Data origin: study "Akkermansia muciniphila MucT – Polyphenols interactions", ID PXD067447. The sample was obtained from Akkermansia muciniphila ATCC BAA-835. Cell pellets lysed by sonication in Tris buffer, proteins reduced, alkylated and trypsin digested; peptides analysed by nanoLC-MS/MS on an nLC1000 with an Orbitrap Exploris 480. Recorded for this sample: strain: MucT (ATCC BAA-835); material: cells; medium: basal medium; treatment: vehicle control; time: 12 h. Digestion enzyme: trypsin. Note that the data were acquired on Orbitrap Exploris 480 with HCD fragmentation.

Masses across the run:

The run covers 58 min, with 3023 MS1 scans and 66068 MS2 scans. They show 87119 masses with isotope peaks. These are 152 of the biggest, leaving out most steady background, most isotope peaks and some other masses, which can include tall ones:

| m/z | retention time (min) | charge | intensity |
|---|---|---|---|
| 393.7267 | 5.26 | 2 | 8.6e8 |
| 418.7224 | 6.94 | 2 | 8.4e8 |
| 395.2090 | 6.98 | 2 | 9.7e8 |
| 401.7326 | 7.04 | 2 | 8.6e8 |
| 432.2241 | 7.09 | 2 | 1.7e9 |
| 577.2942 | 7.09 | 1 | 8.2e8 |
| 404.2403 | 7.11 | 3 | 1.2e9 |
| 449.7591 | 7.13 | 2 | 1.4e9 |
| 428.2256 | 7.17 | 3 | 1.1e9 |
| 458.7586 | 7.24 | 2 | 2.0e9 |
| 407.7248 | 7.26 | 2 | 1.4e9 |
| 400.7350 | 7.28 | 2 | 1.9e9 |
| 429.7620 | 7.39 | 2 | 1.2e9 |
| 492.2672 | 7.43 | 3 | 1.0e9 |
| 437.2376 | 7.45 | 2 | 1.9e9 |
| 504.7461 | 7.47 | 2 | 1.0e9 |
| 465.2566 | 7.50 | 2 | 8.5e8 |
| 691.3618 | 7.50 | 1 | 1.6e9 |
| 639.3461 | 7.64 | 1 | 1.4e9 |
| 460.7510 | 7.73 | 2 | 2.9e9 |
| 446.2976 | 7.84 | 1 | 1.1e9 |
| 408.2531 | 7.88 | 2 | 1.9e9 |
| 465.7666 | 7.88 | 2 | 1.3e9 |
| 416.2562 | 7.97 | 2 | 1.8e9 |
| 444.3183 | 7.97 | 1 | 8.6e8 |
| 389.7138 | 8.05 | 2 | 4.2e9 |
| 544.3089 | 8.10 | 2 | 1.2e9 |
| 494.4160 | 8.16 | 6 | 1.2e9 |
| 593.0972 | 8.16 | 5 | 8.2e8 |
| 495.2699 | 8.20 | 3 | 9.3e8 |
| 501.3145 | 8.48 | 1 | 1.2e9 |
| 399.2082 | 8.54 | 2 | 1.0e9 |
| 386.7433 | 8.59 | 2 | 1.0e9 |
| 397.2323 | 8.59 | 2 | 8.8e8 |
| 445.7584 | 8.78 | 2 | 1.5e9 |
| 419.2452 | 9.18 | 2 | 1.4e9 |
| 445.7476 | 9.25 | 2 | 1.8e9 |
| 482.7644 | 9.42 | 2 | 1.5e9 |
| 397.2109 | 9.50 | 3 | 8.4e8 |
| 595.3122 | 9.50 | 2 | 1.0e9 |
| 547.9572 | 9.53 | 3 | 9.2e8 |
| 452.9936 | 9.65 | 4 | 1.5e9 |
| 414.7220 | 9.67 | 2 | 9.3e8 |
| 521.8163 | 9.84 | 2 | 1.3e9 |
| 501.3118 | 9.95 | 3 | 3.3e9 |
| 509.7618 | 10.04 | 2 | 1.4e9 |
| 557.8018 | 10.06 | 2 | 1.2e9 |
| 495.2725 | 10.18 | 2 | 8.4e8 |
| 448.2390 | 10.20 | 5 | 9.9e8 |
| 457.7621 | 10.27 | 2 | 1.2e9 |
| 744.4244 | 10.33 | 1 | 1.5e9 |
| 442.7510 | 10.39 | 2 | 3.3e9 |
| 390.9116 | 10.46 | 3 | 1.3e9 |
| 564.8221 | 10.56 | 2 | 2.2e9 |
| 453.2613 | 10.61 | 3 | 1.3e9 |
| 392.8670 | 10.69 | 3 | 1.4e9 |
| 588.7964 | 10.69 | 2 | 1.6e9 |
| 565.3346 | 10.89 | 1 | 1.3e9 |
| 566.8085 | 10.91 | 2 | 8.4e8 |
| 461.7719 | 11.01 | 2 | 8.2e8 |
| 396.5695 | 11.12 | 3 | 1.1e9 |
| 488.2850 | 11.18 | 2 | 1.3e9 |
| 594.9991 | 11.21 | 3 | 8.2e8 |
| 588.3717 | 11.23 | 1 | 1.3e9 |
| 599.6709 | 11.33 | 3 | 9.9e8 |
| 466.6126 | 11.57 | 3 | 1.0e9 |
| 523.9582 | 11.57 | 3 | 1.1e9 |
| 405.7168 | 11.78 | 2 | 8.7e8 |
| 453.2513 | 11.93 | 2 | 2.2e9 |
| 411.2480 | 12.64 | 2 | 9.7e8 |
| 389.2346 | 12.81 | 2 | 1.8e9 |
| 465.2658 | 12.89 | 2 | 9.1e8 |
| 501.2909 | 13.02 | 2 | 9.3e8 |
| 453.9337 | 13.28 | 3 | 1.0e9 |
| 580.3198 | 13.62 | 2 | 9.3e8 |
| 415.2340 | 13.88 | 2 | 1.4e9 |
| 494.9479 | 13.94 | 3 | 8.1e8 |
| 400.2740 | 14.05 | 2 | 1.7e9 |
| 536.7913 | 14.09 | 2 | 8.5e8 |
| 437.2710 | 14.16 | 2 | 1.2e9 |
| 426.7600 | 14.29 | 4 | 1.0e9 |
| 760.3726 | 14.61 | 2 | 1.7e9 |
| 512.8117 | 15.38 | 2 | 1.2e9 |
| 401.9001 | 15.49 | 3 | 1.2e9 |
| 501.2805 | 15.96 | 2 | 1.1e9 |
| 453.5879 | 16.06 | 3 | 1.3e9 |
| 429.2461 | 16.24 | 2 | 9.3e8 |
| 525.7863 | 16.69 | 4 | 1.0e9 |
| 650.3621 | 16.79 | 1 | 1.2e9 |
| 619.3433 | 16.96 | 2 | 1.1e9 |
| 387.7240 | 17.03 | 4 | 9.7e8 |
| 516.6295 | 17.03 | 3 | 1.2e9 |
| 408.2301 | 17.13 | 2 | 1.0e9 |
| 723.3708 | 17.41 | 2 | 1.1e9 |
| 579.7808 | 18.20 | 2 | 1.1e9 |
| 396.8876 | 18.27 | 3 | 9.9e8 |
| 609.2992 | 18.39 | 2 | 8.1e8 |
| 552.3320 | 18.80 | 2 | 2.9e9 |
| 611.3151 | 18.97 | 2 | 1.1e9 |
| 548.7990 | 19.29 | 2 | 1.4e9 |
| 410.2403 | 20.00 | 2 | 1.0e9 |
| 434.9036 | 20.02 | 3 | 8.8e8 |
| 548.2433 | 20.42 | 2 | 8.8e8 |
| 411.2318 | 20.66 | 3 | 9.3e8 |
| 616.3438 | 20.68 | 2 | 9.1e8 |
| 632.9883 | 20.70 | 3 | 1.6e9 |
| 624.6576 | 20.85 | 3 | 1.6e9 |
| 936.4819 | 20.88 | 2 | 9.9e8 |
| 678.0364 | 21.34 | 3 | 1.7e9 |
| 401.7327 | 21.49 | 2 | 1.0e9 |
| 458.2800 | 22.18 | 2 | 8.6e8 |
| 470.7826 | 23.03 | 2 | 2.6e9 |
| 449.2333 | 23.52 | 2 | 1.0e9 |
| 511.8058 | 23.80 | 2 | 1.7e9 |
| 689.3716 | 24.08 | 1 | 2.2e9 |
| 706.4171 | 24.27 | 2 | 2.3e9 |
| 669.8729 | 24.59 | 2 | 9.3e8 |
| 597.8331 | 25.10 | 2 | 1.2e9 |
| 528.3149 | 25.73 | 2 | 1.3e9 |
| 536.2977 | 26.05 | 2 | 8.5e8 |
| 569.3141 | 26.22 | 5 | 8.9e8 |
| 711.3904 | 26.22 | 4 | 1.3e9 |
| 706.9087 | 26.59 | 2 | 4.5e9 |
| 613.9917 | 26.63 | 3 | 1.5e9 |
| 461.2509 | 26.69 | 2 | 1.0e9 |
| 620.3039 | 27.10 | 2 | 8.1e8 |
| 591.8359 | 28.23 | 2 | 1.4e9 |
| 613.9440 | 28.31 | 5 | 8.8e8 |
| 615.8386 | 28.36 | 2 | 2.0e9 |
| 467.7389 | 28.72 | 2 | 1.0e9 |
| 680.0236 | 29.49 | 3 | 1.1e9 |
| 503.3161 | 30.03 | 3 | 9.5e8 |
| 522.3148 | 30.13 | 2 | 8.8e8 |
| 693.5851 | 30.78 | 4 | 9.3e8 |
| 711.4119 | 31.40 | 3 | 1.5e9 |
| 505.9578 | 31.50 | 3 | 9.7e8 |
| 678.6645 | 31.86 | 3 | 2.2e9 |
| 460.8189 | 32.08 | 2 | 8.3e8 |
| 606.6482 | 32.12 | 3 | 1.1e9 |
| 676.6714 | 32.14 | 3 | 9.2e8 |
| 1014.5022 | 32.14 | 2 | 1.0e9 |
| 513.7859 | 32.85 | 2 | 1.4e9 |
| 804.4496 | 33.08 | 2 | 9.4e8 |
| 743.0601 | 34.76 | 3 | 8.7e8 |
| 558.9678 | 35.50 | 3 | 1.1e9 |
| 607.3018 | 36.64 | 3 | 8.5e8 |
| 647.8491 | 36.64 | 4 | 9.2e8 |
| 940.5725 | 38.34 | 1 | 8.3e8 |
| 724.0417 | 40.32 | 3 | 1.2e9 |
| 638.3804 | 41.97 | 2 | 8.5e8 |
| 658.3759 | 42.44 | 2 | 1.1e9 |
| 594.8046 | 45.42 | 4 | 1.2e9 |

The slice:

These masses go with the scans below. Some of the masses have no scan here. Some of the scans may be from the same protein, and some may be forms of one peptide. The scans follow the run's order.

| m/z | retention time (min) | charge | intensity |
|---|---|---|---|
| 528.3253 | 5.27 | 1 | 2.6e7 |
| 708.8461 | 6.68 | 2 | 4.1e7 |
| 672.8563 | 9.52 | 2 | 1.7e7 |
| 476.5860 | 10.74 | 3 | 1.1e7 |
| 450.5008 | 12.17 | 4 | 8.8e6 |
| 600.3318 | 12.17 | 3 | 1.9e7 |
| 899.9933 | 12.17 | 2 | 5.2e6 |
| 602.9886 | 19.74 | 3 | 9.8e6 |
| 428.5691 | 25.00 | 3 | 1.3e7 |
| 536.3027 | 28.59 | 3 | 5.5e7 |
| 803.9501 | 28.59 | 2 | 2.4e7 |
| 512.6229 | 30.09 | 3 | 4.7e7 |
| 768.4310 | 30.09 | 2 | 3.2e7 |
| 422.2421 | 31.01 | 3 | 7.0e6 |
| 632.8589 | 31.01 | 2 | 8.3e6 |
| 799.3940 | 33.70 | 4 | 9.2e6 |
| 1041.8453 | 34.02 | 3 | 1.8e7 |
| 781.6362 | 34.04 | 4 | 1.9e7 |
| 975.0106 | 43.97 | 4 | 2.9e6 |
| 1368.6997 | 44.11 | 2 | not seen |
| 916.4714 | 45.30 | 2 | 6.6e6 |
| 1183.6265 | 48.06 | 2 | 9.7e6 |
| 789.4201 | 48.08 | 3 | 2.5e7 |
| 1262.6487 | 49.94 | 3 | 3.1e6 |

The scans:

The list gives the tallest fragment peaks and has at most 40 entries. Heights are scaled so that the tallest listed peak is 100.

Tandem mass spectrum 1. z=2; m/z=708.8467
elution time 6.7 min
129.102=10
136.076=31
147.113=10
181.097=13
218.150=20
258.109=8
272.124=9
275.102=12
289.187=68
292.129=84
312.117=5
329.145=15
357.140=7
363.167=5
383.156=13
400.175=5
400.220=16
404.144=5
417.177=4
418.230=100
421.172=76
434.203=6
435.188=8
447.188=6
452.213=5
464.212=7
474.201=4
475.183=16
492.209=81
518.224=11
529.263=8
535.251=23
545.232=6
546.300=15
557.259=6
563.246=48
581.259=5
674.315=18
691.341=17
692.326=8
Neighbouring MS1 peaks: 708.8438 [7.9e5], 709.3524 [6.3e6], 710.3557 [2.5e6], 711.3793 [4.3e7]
Candidates, best first: unidentified

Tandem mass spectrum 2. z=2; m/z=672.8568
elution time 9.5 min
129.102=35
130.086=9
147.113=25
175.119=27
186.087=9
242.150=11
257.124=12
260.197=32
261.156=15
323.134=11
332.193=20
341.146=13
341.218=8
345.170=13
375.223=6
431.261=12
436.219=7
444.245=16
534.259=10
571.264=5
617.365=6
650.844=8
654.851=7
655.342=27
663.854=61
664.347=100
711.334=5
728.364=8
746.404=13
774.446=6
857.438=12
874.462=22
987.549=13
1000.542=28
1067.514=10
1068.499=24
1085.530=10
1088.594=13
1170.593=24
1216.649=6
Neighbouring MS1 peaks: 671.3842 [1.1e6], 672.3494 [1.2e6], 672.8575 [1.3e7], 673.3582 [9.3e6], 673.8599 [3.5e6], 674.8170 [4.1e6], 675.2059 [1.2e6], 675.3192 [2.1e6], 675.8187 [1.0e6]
Candidates, best first:
1. QGATLQENKDIK	90%
Source protein: Putative sigma E regulatory protein, MucB/RseB (Amuc_1499, B2UL48)
Labelled peaks:
- 664.347: prec-NH3(2+)
- 663.854: prec-H2O(2+)
- 129.102: y1-H2O
- 260.197: y2
- 147.113: y1
- 1068.499: b10-NH3
- 874.462: y7
- 746.404: y6
- 341.146: b4-NH3
- 987.549: y8
- 1088.594: y9
- 857.438: y7-NH3
- 257.124: b3
- 242.150: internal LQ
- 534.259: b10-H2O(2+)
- 1067.514: b10-H2O
- 1085.530: b10
- 186.087: b2
- 130.086: y1-NH3
- 728.364: b7
- 375.223: y3
- 617.365: y5
- 1216.649: y11
- 711.334: b7-NH3

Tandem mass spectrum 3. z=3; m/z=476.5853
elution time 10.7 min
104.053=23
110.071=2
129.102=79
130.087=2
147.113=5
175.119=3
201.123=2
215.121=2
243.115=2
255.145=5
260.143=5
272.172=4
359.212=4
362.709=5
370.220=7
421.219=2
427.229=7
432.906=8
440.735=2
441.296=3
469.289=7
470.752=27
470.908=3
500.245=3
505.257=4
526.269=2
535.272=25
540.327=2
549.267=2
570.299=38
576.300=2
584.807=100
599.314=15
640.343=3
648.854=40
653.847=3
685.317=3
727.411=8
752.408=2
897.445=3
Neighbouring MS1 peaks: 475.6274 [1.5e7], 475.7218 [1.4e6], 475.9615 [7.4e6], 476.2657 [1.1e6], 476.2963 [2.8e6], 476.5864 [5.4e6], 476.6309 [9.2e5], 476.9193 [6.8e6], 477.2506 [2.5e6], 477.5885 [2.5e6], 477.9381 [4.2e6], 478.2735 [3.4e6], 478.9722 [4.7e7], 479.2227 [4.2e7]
Candidates, best first:
1. MKVEVRDPSNPR	99%
Source protein: Putative sigma E regulatory protein, MucB/RseB (Amuc_1499, B2UL48)
Labelled peaks:
- 584.807: y10(2+)
- 648.854: y11(2+)
- 570.299: y5
- 470.752: y8(2+)
- 535.272: y9(2+)
- 104.053: imm. M
- 432.906: y11(3+)
- 260.143: b2
- 255.145: y2-NH3
- 359.212: b3
- 272.172: y2
- 175.119: y1
- 470.908: prec-NH3(3+)
- 640.343: y11-NH3(2+)
- 500.245: internal EVRD
- 526.269: y9-H2O(2+)
- 243.115: b2-NH3
- 421.219: y7(2+)

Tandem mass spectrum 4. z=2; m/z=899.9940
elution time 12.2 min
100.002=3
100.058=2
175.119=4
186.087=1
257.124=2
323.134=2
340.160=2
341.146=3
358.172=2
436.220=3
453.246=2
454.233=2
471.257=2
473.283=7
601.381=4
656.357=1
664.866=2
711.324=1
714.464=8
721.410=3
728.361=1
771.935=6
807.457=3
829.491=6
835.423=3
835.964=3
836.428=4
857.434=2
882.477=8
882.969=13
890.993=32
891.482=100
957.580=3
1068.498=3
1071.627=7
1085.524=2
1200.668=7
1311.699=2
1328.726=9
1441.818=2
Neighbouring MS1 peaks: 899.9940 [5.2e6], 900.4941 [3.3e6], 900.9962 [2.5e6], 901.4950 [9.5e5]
Compared with scan 2, this peptide measures about 454.27 Da heavier. Recurring here: that scan's b2, b3, b7 and b10. Shifted by that mass: that scan's y1 to 601.381 (y5 here), y2 to 714.464 (y6 here), y3 to 829.491 (y7 here), y5 to 1071.627 (y9 here), y6 to 1200.668 (y10 here).
Candidates, best first:
1. QGATLQENKDIKGQIR	99%
Source protein: Putative sigma E regulatory protein, MucB/RseB (Amuc_1499, B2UL48)
Labelled peaks:
- 891.482: prec-NH3(2+)
- 890.993: prec-H2O(2+)
- 1328.726: y11
- 714.464: y6
- 1071.627: y9
- 1200.668: y10
- 473.283: y4
- 829.491: y7
- 771.935: y13(2+)
- 601.381: y5
- 175.119: y1
- 721.410: y12(2+)
- 835.964: y15(2+)
- 957.580: y8
- 341.146: b4-NH3
- 807.457: y14(2+)
- 1068.498: b10-NH3
- 664.866: y11(2+)
- 1441.818: y12
- 1311.699: y11-NH3
- 1085.524: b10
- 454.233: b5-NH3
- 257.124: b3
- 358.172: b4
- 471.257: b5
- 453.246: b5-H2O
- 340.160: b4-H2O
- 728.361: b7
- 656.357: y11-NH3(2+)
- 186.087: b2
- 711.324: b7-NH3

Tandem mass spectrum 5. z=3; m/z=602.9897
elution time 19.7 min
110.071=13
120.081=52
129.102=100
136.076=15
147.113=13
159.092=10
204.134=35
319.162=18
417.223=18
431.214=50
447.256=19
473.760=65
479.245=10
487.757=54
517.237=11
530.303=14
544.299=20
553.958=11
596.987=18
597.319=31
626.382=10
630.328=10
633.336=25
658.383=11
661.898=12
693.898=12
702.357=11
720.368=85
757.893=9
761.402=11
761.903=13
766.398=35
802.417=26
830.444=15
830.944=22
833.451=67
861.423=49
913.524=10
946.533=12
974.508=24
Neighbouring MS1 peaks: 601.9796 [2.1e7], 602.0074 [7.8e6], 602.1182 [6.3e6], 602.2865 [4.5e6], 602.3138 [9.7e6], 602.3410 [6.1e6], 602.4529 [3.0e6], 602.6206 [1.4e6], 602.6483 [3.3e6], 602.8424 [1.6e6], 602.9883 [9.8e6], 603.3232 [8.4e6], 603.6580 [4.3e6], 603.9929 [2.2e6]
Candidates, best first:
1. FKDRGQEILSWKDGK	99%
Source protein: Putative sigma E regulatory protein, MucB/RseB (Amuc_1499, B2UL48)
Labelled peaks:
- 129.102: y1-H2O
- 720.368: y6
- 833.451: y7
- 487.757: b8(2+)
- 120.081: imm. F
- 431.214: b7(2+)
- 861.423: b7
- 766.398: y13(2+)
- 204.134: y2
- 597.319: prec-NH3(3+)
- 802.417: b13(2+)
- 633.336: y5
- 974.508: b8
- 830.944: y14(2+)+i
- 544.299: b9(2+)
- 447.256: y4
- 596.987: prec-H2O(3+)
- 319.162: y3
- 830.444: y14(2+)
- 147.113: y1
- 946.533: y8
- 702.357: y6-H2O
- 159.092: imm. W
- 479.245: b8-NH3(2+)

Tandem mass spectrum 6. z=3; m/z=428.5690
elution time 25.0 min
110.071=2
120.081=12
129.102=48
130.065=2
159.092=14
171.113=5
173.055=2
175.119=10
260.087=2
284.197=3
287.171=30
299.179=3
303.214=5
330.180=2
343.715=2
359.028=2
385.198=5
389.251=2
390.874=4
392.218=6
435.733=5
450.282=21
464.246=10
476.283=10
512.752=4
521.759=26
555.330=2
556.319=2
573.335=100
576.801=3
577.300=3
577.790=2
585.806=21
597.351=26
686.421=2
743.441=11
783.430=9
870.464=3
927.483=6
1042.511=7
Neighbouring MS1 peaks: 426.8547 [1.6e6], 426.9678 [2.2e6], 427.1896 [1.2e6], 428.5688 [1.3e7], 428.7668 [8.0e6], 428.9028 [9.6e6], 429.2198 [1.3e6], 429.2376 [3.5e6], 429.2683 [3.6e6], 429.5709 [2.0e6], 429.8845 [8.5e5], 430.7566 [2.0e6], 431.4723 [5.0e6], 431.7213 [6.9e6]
Candidates, best first:
1. LKDGSWFFKR	99%
Source protein: Putative sigma E regulatory protein, MucB/RseB (Amuc_1499, B2UL48)
Labelled peaks:
- 597.351: y4
- 521.759: y8(2+)
- 585.806: y9(2+)
- 450.282: y3
- 159.092: imm. W
- 120.081: imm. F
- 464.246: y7(2+)
- 175.119: y1
- 783.430: y5
- 1042.511: y8
- 927.483: y7
- 392.218: y5(2+)
- 303.214: y2
- 435.733: y6(2+)
- 390.874: y9(3+)
- 512.752: y8-H2O(2+)
- 299.179: y4(2+)
- 870.464: y6
- 577.300: y9-H2O(2+)+i
- 576.801: y9-H2O(2+)
- 260.087: internal DGS
- 173.055: internal DG
Probable co-eluting peptide: LGIPSTLR (2+), giving b2 171.113, b3 284.197, y3 389.251, y4 476.283, y5 573.335, y6 686.421, y7 743.441

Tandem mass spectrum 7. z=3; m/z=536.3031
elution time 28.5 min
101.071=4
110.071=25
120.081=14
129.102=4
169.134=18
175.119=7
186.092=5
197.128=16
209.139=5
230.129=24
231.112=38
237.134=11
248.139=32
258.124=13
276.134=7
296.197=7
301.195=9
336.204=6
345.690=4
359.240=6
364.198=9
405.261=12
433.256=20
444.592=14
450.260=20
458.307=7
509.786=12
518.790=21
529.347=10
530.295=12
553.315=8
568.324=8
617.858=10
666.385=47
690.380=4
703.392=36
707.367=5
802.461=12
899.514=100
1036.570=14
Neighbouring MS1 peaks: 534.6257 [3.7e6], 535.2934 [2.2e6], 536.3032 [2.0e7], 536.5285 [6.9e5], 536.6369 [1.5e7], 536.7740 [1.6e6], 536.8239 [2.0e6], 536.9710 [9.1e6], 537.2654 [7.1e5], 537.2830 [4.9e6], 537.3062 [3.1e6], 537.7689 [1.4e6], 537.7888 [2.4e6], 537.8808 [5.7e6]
Candidates, best first:
1. QFPVVHPVC(+71.04)AVALR	90%
Source protein: Uncharacterized protein (Amuc_0362, B2UMZ5)
Labelled peaks:
- 899.514: y8
- 666.385: y12(2+)
- 703.392: y6
- 248.139: a2
- 110.071: imm. H
- 518.790: y9(2+)
- 433.256: internal PVVH
- 450.260: y8(2+)
- 169.134: internal PV-CO
- 197.128: internal PV
- 1036.570: y9
- 444.592: y12(3+)
- 120.081: imm. F
- 258.124: b2-H2O
- 802.461: y7
- 530.295: prec-H2O(3+)
- 237.134: internal VH
- 529.347: y5
- 617.858: y11(2+)
- 553.315: b5-H2O
- 568.324: y10(2+)
- 296.197: internal PVV
- 175.119: y1
- 458.307: y4
- 276.134: b2
- 336.204: internal VVH
- 359.240: y3
- 209.139: internal VH-CO
- 345.690: b6-H2O(2+)
- 101.071: a1

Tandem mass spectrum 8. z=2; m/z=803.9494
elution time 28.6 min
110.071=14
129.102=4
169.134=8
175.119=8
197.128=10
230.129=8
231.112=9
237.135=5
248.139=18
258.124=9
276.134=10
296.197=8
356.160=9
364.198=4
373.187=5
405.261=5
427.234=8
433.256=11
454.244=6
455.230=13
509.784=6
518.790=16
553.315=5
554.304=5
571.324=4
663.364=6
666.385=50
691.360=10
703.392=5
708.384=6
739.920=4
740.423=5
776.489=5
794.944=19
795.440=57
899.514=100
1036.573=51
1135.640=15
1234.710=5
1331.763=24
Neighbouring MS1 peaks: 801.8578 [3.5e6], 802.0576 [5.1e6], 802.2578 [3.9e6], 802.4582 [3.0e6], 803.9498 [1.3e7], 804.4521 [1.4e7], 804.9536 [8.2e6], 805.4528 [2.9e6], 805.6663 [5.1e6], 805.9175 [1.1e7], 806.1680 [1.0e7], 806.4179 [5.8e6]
Same neutral mass as scan 7, at another charge and at about the same time. Recurring here: scan 7's b2, y1, y6, y8, y9, y9(2+) and y12(2+).
Candidates, best first:
1. QFPVVHPVC(+71.04)AVALR	70%
Source protein: Uncharacterized protein (Amuc_0362, B2UMZ5), if the peptide is right
Labelled peaks:
- 899.514: y8
- 795.440: prec-NH3(2+)
- 1036.573: y9
- 666.385: y12(2+)
- 1331.763: y12
- 794.944: prec-H2O(2+)
- 248.139: a2
- 518.790: y9(2+)
- 1135.640: y10
- 110.071: imm. H
- 455.230: b4-NH3
- 433.256: internal PVVH
- 276.134: b2
- 691.360: b6-NH3
- 197.128: internal PV
- 258.124: b2-H2O
- 356.160: b3-NH3
- 175.119: y1
- 169.134: internal PV-CO
- 296.197: internal PVV
- 708.384: b6
- 454.244: b4-H2O
- 553.315: b5-H2O
- 1234.710: y11
- 237.135: internal VH
- 703.392: y6
- 373.187: b3
- 740.423: y13(2+)+i
- 739.920: y13(2+)
- 571.324: b5

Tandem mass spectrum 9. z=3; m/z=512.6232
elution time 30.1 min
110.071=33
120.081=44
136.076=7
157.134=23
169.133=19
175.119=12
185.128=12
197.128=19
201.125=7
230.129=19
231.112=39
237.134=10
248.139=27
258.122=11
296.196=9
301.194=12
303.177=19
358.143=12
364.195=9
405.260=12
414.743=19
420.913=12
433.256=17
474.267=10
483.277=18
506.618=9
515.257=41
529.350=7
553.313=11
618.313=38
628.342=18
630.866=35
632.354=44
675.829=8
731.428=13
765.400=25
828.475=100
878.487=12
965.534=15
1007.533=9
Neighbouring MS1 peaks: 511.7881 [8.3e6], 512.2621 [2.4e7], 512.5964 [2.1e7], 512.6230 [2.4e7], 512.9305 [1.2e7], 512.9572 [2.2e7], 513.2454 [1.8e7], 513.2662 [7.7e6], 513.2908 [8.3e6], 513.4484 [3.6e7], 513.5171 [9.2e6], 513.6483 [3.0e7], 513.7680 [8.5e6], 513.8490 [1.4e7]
Compared with scan 7, the neutral mass is about 71.04 Da lighter. Recurring here: that scan's y1 and y5. Shifted by that mass, divided by the ion's charge: that scan's y6 to 632.354, y7 to 731.428, y8 to 828.475, y8(2+) to 414.743, y9 to 965.534.
Candidates, best first:
1. QFPVVHPVCAVALR	99%
Source protein: Uncharacterized protein (Amuc_0362, B2UMZ5)
Labelled peaks:
- 828.475: y8
- 632.354: y6
- 120.081: imm. F
- 630.866: y12(2+)
- 110.071: imm. H
- 248.139: a2
- 169.133: internal PV-CO
- 197.128: internal PV
- 414.743: y8(2+)
- 483.277: y9(2+)
- 433.256: internal PVVH
- 965.534: y9
- 731.428: y7
- 175.119: y1
- 420.913: y12(3+)
- 258.122: b2-H2O
- 553.313: b5-H2O
- 237.134: internal VH
- 296.196: internal PVV
- 506.618: prec-H2O(3+)
- 529.350: y5
Probable co-eluting peptide: IADPMELHLPDAGR (3+), giving b2 185.128, y3 303.177, y5 515.257, y6 628.342, y7 765.400, y8 878.487, y9 1007.533

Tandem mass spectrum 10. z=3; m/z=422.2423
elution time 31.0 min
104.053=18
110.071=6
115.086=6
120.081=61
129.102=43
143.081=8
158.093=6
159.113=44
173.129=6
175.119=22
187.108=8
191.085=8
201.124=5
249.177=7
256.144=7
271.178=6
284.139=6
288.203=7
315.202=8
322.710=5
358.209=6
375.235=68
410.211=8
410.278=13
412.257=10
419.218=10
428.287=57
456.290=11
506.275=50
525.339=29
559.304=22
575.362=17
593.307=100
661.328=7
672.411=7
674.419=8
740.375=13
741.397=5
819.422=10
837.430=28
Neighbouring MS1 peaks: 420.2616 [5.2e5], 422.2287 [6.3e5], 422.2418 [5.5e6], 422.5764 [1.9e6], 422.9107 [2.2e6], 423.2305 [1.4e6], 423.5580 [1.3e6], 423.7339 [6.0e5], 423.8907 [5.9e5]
Candidates, best first:
1. SVKIPFSMSLR	99%
Source protein: Putative sigma E regulatory protein, MucB/RseB (Amuc_1499, B2UL48)
Labelled peaks:
- 593.307: y5
- 375.235: y3
- 120.081: imm. F
- 428.287: b4
- 506.275: y4
- 159.113: a2
- 525.339: b5
- 837.430: y7
- 175.119: y1
- 104.053: imm. M
- 740.375: y6
- 410.278: b4-H2O
- 419.218: y7(2+)
- 819.422: y7-H2O
- 187.108: b2
- 315.202: b3
- 410.211: y7-H2O(2+)
- 672.411: b6
- 288.203: y2
- 271.178: y2-NH3
- 173.129: internal SL-CO
- 358.209: y3-NH3
- 158.093: y1-NH3
- 201.124: internal SL

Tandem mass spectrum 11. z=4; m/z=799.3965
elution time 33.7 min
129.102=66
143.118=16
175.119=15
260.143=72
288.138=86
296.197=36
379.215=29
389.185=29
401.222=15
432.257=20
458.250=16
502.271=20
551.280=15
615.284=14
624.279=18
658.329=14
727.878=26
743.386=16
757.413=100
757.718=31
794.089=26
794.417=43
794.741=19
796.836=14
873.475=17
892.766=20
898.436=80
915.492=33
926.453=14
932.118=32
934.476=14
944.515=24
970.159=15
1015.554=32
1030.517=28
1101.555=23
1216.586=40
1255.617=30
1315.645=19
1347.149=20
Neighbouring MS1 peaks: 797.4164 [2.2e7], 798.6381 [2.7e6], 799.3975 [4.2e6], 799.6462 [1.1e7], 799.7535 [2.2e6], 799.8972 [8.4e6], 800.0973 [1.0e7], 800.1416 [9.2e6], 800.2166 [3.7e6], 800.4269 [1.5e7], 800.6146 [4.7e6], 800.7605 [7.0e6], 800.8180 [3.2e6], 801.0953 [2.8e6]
Candidates, best first:
1. IC(+71.04)LTPEDEGTHELGLSIVDADGTPLDKER	40%
Source protein: Uncharacterized protein (Amuc_0362, B2UMZ5), if the peptide is right
Labelled peaks:
- 757.413: y6
- 288.138: b2
- 898.436: y25(3+)
- 260.143: a2
- 1216.586: y11
- 915.492: y8
- 932.118: y26(3+)
- 379.215: y6(2+)
- 389.185: internal C(+71.04)LT
- 1030.517: y9
- 1101.555: y10
- 1347.149: y25(2+)
- 502.271: b4
- 432.257: y3
- 1315.645: y12
- 458.250: y8(2+)
- 551.280: y10(2+)
- 175.119: y1
- 401.222: b3
- 658.329: y12(2+)

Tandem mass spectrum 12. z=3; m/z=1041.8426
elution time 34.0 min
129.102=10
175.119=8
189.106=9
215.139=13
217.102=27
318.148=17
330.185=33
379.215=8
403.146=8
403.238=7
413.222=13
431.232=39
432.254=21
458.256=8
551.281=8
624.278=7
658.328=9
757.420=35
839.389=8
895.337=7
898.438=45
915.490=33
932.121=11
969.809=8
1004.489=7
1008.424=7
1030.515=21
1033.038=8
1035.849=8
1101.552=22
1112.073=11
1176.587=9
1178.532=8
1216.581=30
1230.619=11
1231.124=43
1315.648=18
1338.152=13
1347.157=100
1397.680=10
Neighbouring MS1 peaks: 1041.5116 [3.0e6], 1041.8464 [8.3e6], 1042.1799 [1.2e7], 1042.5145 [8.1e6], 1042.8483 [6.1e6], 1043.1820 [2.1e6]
Candidates, best first:
1. ICLTPEDEGTHELGLSIVDADGTPLDKER	99%
Source protein: Uncharacterized protein (Amuc_0362, B2UMZ5)
Labelled peaks:
- 1347.157: y25(2+)
- 431.232: b4
- 757.420: y6
- 915.490: y8
- 330.185: b3
- 1216.581: y11
- 217.102: b2
- 1101.552: y10
- 432.254: y3
- 1030.515: y9
- 1315.648: y12
- 318.148: internal CLT
- 413.222: b4-H2O
- 1338.152: y25-H2O(2+)
- 215.139: internal LT
- 932.121: y26(3+)
- 1112.073: y21(2+)
- 1397.680: y26(2+)
- 1176.587: y22(2+)
- 189.106: a2
- 658.328: y12(2+)
- 379.215: y6(2+)
- 1033.038: y19(2+)
- 403.146: internal DEGT
- 175.119: y1
- 969.809: y27(3+)
- 551.281: y10(2+)
- 839.389: b16-H2O(2+)
- 1035.849: prec-H2O(3+)
- 403.238: a4

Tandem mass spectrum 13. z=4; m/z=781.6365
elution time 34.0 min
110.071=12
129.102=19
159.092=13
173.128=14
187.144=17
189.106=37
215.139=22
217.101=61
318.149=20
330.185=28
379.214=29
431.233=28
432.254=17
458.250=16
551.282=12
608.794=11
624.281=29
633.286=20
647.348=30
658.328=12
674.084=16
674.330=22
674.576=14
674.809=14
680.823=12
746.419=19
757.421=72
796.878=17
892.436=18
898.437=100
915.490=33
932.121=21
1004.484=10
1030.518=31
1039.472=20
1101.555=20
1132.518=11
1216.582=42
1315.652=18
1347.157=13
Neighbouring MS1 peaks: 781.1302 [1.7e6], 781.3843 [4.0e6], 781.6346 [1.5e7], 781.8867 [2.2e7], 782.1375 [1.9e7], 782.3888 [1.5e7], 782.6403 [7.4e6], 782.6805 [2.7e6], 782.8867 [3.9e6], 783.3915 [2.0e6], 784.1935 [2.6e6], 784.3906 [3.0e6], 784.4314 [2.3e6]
Same neutral mass as scan 12, at another charge and at about the same time. The peaks in common include that scan's y9, y10, y10(2+), y11, y12, y12(2+), y25(2+) and y26(3+).
Candidates, best first:
1. ICLTPEDEGTHELGLSIVDADGTPLDKER	90%
Source protein: Uncharacterized protein (Amuc_0362, B2UMZ5)
Labelled peaks:
- 898.437: y25(3+)
- 757.421: y6
- 217.101: b2
- 1216.582: y11
- 189.106: a2
- 915.490: y8
- 1030.518: y9
- 379.214: y6(2+)
- 330.185: b3
- 431.233: b4
- 215.139: internal LT
- 932.121: y26(3+)
- 1101.555: y10
- 318.149: internal CLT
- 1315.652: y12
- 432.254: y3
- 187.144: internal LT-CO
- 458.250: y8(2+)
- 1347.157: y25(2+)
- 551.282: y10(2+)
- 658.328: y12(2+)
- 110.071: imm. H
- 608.794: y11(2+)

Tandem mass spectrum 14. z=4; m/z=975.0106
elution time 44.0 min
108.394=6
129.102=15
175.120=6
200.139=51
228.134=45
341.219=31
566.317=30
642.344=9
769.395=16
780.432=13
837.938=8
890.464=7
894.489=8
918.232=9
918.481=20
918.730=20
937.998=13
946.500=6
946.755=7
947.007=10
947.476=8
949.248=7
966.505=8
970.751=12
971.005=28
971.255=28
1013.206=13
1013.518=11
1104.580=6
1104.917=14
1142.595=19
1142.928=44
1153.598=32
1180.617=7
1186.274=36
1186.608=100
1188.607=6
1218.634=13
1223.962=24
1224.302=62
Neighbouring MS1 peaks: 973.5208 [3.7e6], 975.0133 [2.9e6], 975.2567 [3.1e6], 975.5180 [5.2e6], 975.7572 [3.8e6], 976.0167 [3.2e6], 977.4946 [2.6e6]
Candidates, best first:
1. NLIMNFQGLRFEKPGNYSIDLTVDGELASRVPFR	90%
Source protein: Uncharacterized protein (Amuc_0362, B2UMZ5)
Labelled peaks:
- 1186.608: y31(3+)+i
- 1224.302: y32(3+)+i
- 200.139: a2
- 228.134: b2
- 1142.928: y30(3+)+i
- 1186.274: y31(3+)
- 1153.598: y21(2+)
- 341.219: b3
- 566.317: y10(2+)
- 971.005: prec-NH3(4+)+i
- 971.255: prec-NH3(4+)+2i
- 1223.962: y32(3+)
- 918.730: y32(4+)+2i
- 918.481: y32(4+)+i
- 1142.595: y30(3+)
- 769.395: y21(3+)
- 1104.917: y29(3+)+i
- 937.998: y17(2+)
- 780.432: y14(2+)
- 970.751: prec-NH3(4+)
- 1013.518: b9-H2O
- 947.007: y33(4+)+2i
- 918.232: y32(4+)
- 837.938: y15(2+)
- 894.489: y16(2+)
- 946.755: y33(4+)+i
- 1104.580: y29(3+)
- 175.120: y1
- 946.500: y33(4+)

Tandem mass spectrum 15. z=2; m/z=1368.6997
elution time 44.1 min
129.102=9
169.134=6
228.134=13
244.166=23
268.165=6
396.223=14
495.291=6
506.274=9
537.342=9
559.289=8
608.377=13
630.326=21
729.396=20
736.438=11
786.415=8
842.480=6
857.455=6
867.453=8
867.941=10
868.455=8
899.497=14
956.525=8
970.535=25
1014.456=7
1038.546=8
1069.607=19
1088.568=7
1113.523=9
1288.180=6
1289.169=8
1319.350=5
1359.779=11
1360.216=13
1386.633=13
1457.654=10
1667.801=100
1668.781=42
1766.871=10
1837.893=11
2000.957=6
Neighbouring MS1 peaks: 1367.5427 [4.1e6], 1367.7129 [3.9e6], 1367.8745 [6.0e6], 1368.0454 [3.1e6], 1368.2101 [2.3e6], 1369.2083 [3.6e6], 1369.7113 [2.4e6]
Candidates, best first:
1. AGVLPVAQYAVPIAGTDVTYEDLSMR	90%
Source protein: Putative sigma E regulatory protein, MucB/RseB (Amuc_1499, B2UL48)
Labelled peaks:
- 1667.801: y15
- 970.535: b10
- 630.326: internal PVAQYA
- 1069.607: b11
- 396.223: internal PVAQ
- 899.497: b9
- 1386.633: y12
- 228.134: b3
- 608.377: b7
- 1837.893: y17
- 736.438: b8
- 1766.871: y16
- 1457.654: y13
- 506.274: y4
- 1113.523: y9
- 537.342: b6
- 559.289: internal PVAQY
- 1014.456: y8
- 268.165: internal PVA
- 2000.957: y18

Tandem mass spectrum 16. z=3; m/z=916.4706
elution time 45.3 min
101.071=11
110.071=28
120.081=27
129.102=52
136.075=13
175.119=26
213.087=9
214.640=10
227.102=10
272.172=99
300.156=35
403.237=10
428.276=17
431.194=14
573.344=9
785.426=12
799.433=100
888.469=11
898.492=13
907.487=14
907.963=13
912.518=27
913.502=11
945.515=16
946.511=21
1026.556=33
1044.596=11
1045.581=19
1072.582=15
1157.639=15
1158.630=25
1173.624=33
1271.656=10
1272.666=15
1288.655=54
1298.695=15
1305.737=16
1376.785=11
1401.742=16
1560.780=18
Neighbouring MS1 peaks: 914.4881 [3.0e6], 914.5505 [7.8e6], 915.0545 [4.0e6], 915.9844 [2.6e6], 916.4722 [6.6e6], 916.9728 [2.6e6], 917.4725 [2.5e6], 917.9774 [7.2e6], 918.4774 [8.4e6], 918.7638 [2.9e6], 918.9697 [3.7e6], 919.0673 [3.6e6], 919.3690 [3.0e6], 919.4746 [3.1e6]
Candidates, best first: not identified
Seems to contain ions of: LADMLDFNLPEAVVER (2+), giving y1 175.119, b3 300.156, b4 431.194, y7 799.433, y8 912.518, y9 1026.556, y10 1173.624, y11 1288.655, y12 1401.742

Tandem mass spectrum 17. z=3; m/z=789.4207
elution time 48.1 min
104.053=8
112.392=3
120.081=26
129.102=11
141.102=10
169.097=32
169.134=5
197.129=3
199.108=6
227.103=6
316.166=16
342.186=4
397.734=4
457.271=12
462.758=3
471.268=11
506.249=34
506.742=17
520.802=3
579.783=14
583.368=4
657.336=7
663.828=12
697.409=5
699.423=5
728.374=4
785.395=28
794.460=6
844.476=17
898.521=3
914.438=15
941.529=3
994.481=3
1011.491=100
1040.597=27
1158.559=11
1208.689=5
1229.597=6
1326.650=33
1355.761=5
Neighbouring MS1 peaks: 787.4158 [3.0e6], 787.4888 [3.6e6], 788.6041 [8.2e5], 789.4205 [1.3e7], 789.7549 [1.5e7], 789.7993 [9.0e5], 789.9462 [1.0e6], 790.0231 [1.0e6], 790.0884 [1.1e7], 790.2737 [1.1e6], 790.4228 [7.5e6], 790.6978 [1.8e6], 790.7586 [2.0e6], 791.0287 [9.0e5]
Candidates, best first:
1. MPIKINFPVPAFPEGASFFTR	99%
Source protein: Uncharacterized protein (Amuc_0362, B2UMZ5)
Labelled peaks:
- 1011.491: y9
- 506.249: y9(2+)
- 1326.650: y12
- 169.097: internal PA
- 785.395: y7
- 1040.597: b9
- 120.081: imm. F
- 844.476: b7
- 316.166: internal PAF
- 914.438: y8
- 579.783: y10(2+)
- 663.828: y12(2+)
- 1158.559: y10
- 471.268: b8(2+)
- 141.102: internal PA-CO
- 104.053: imm. M
- 657.336: y5
- 227.103: internal PE
- 1229.597: y11
- 199.108: internal PE-CO
- 1208.689: b11
- 1355.761: b12
- 169.134: internal PV-CO
- 697.409: b6
- 583.368: b5
- 728.374: y6
- 342.186: b3
- 520.802: b9(2+)
- 941.529: b8
- 197.129: internal PV
- 462.758: b8-NH3(2+)

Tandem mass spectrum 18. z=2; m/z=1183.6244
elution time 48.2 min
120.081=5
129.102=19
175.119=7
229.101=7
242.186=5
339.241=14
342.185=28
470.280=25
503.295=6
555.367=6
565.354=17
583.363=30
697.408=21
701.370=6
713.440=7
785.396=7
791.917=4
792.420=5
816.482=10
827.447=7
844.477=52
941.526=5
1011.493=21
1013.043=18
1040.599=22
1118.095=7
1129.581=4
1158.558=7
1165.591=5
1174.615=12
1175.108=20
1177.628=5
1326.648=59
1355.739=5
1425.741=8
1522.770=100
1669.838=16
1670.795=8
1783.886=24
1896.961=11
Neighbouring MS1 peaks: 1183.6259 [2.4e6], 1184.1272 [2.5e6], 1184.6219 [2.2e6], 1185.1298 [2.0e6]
The same neutral mass as scan 17, in a different charge state and at about the same time. Shared peaks include that scan's b7, b8, b9, b12, y7, y9, y10 and y12.
Candidates, best first:
1. MPIKINFPVPAFPEGASFFTR	99%
Source protein: Uncharacterized protein (Amuc_0362, B2UMZ5)
Labelled peaks:
- 1522.770: y14
- 1326.648: y12
- 844.477: b7
- 583.363: b5
- 342.185: b3
- 470.280: b4
- 1783.886: y16
- 1040.599: b9
- 697.408: b6
- 1011.493: y9
- 1175.108: prec-NH3(2+)
- 1013.043: y18(2+)
- 565.354: b5-H2O
- 1669.838: y15
- 339.241: internal PIK
- 1174.615: prec-H2O(2+)
- 1896.961: y17
- 816.482: a7
- 827.447: b7-NH3
- 785.396: y7
- 1118.095: y20(2+)
- 1158.558: y10
- 175.119: y1
- 229.101: b2
- 503.295: internal KINF
- 555.367: a5
- 1355.739: b12
- 120.081: imm. F
- 242.186: internal IK
- 941.526: b8

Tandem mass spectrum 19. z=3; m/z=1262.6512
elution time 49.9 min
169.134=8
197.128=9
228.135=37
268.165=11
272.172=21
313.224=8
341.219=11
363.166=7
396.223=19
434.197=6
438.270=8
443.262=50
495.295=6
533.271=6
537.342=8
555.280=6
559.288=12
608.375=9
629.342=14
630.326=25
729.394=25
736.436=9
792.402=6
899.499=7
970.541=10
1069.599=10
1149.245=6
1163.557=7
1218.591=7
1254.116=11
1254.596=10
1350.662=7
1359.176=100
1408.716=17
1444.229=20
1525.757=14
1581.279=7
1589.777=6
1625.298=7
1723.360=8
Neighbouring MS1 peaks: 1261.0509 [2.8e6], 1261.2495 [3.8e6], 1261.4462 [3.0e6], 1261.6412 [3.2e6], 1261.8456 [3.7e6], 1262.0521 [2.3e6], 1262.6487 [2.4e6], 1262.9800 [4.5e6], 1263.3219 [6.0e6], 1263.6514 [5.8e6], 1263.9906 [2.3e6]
Compared with scan 15, this peptide measures about 1049.55 Da heavier. The peaks in common include scan 15's b3, b6, b7, b8, b9, b10 and b11.
Candidates, best first:
1. AGVLPVAQYAVPIAGTDVTYEDLSMRYLYWPQAK	90%
Source protein: Putative sigma E regulatory protein, MucB/RseB (Amuc_1499, B2UL48)
Labelled peaks:
- 1359.176: y23(2+)
- 443.262: y4
- 228.135: b3
- 630.326: internal PVAQYA
- 1444.229: y25(2+)
- 396.223: internal PVAQ
- 1408.716: y24(2+)
- 629.342: y5
- 1525.757: y26(2+)
- 559.288: internal PVAQY
- 268.165: internal PVA
- 1254.116: y21(2+)
- 341.219: b4
- 1069.599: b11
- 970.541: b10
- 197.128: internal PV
- 736.436: b8
- 608.375: b7
- 169.134: internal PV-CO
- 537.342: b6
- 1723.360: y30(2+)
- 313.224: a4
- 438.270: b5
- 1218.591: y20(2+)
- 899.499: b9
- 363.166: internal AQY
- 1625.298: y28(2+)
- 1581.279: y27-NH3(2+)
- 1589.777: y27(2+)
- 792.402: y6
- 555.280: internal PIAGTD

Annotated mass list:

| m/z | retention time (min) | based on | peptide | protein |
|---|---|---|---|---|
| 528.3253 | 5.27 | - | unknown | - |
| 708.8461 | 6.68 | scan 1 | unknown | - |
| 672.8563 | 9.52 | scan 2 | QGATLQENKDIK | Putative sigma E regulatory protein, MucB/RseB (B2UL48) |
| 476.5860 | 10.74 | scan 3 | MKVEVRDPSNPR | Putative sigma E regulatory protein, MucB/RseB (B2UL48) |
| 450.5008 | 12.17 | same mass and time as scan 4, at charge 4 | QGATLQENKDIKGQIR | Putative sigma E regulatory protein, MucB/RseB (B2UL48) |
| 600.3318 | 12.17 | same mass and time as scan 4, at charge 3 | QGATLQENKDIKGQIR | Putative sigma E regulatory protein, MucB/RseB (B2UL48) |
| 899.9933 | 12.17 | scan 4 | QGATLQENKDIKGQIR | Putative sigma E regulatory protein, MucB/RseB (B2UL48) |
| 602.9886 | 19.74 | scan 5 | FKDRGQEILSWKDGK | Putative sigma E regulatory protein, MucB/RseB (B2UL48) |
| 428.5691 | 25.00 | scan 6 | LKDGSWFFKR | Putative sigma E regulatory protein, MucB/RseB (B2UL48) |
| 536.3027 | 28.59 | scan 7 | QFPVVHPVC(+71.04)AVALR | Uncharacterized protein (B2UMZ5) |
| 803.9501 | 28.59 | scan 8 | QFPVVHPVC(+71.04)AVALR (uncertain) | Uncharacterized protein (B2UMZ5), if the peptide is right |
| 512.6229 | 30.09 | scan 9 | QFPVVHPVCAVALR | Uncharacterized protein (B2UMZ5) |
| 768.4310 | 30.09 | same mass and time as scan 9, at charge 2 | QFPVVHPVCAVALR | Uncharacterized protein (B2UMZ5) |
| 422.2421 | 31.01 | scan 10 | SVKIPFSMSLR | Putative sigma E regulatory protein, MucB/RseB (B2UL48) |
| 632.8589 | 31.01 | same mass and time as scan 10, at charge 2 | SVKIPFSMSLR | Putative sigma E regulatory protein, MucB/RseB (B2UL48) |
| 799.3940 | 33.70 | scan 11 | IC(+71.04)LTPEDEGTHELGLSIVDADGTPLDKER (only a guess) | Uncharacterized protein (B2UMZ5), if the peptide is right |
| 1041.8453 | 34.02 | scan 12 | ICLTPEDEGTHELGLSIVDADGTPLDKER | Uncharacterized protein (B2UMZ5) |
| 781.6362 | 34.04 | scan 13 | ICLTPEDEGTHELGLSIVDADGTPLDKER | Uncharacterized protein (B2UMZ5) |
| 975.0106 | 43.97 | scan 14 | NLIMNFQGLRFEKPGNYSIDLTVDGELASRVPFR | Uncharacterized protein (B2UMZ5) |
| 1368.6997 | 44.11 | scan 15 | AGVLPVAQYAVPIAGTDVTYEDLSMR | Putative sigma E regulatory protein, MucB/RseB (B2UL48) |
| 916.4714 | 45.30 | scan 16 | unknown | - |
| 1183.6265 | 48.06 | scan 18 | MPIKINFPVPAFPEGASFFTR | Uncharacterized protein (B2UMZ5) |
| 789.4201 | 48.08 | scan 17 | MPIKINFPVPAFPEGASFFTR | Uncharacterized protein (B2UMZ5) |
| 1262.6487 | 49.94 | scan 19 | AGVLPVAQYAVPIAGTDVTYEDLSMRYLYWPQAK | Putative sigma E regulatory protein, MucB/RseB (B2UL48) |

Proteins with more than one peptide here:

- Scans 2, 3, 4, 5, 6, 10, 15 and 19: 8 peptides of Putative sigma E regulatory protein, MucB/RseB (Amuc_1499, B2UL48). These scans cover residues 43-58, 61-71, 92-140 and 208-229 of its 243 residues.
- Scans 7, 9, 12, 13, 14, 17 and 18: 4 peptides of Uncharacterized protein (Amuc_0362, B2UMZ5). These scans cover residues 32-129 of its 140 residues. Scans 8 and 11 may belong here too.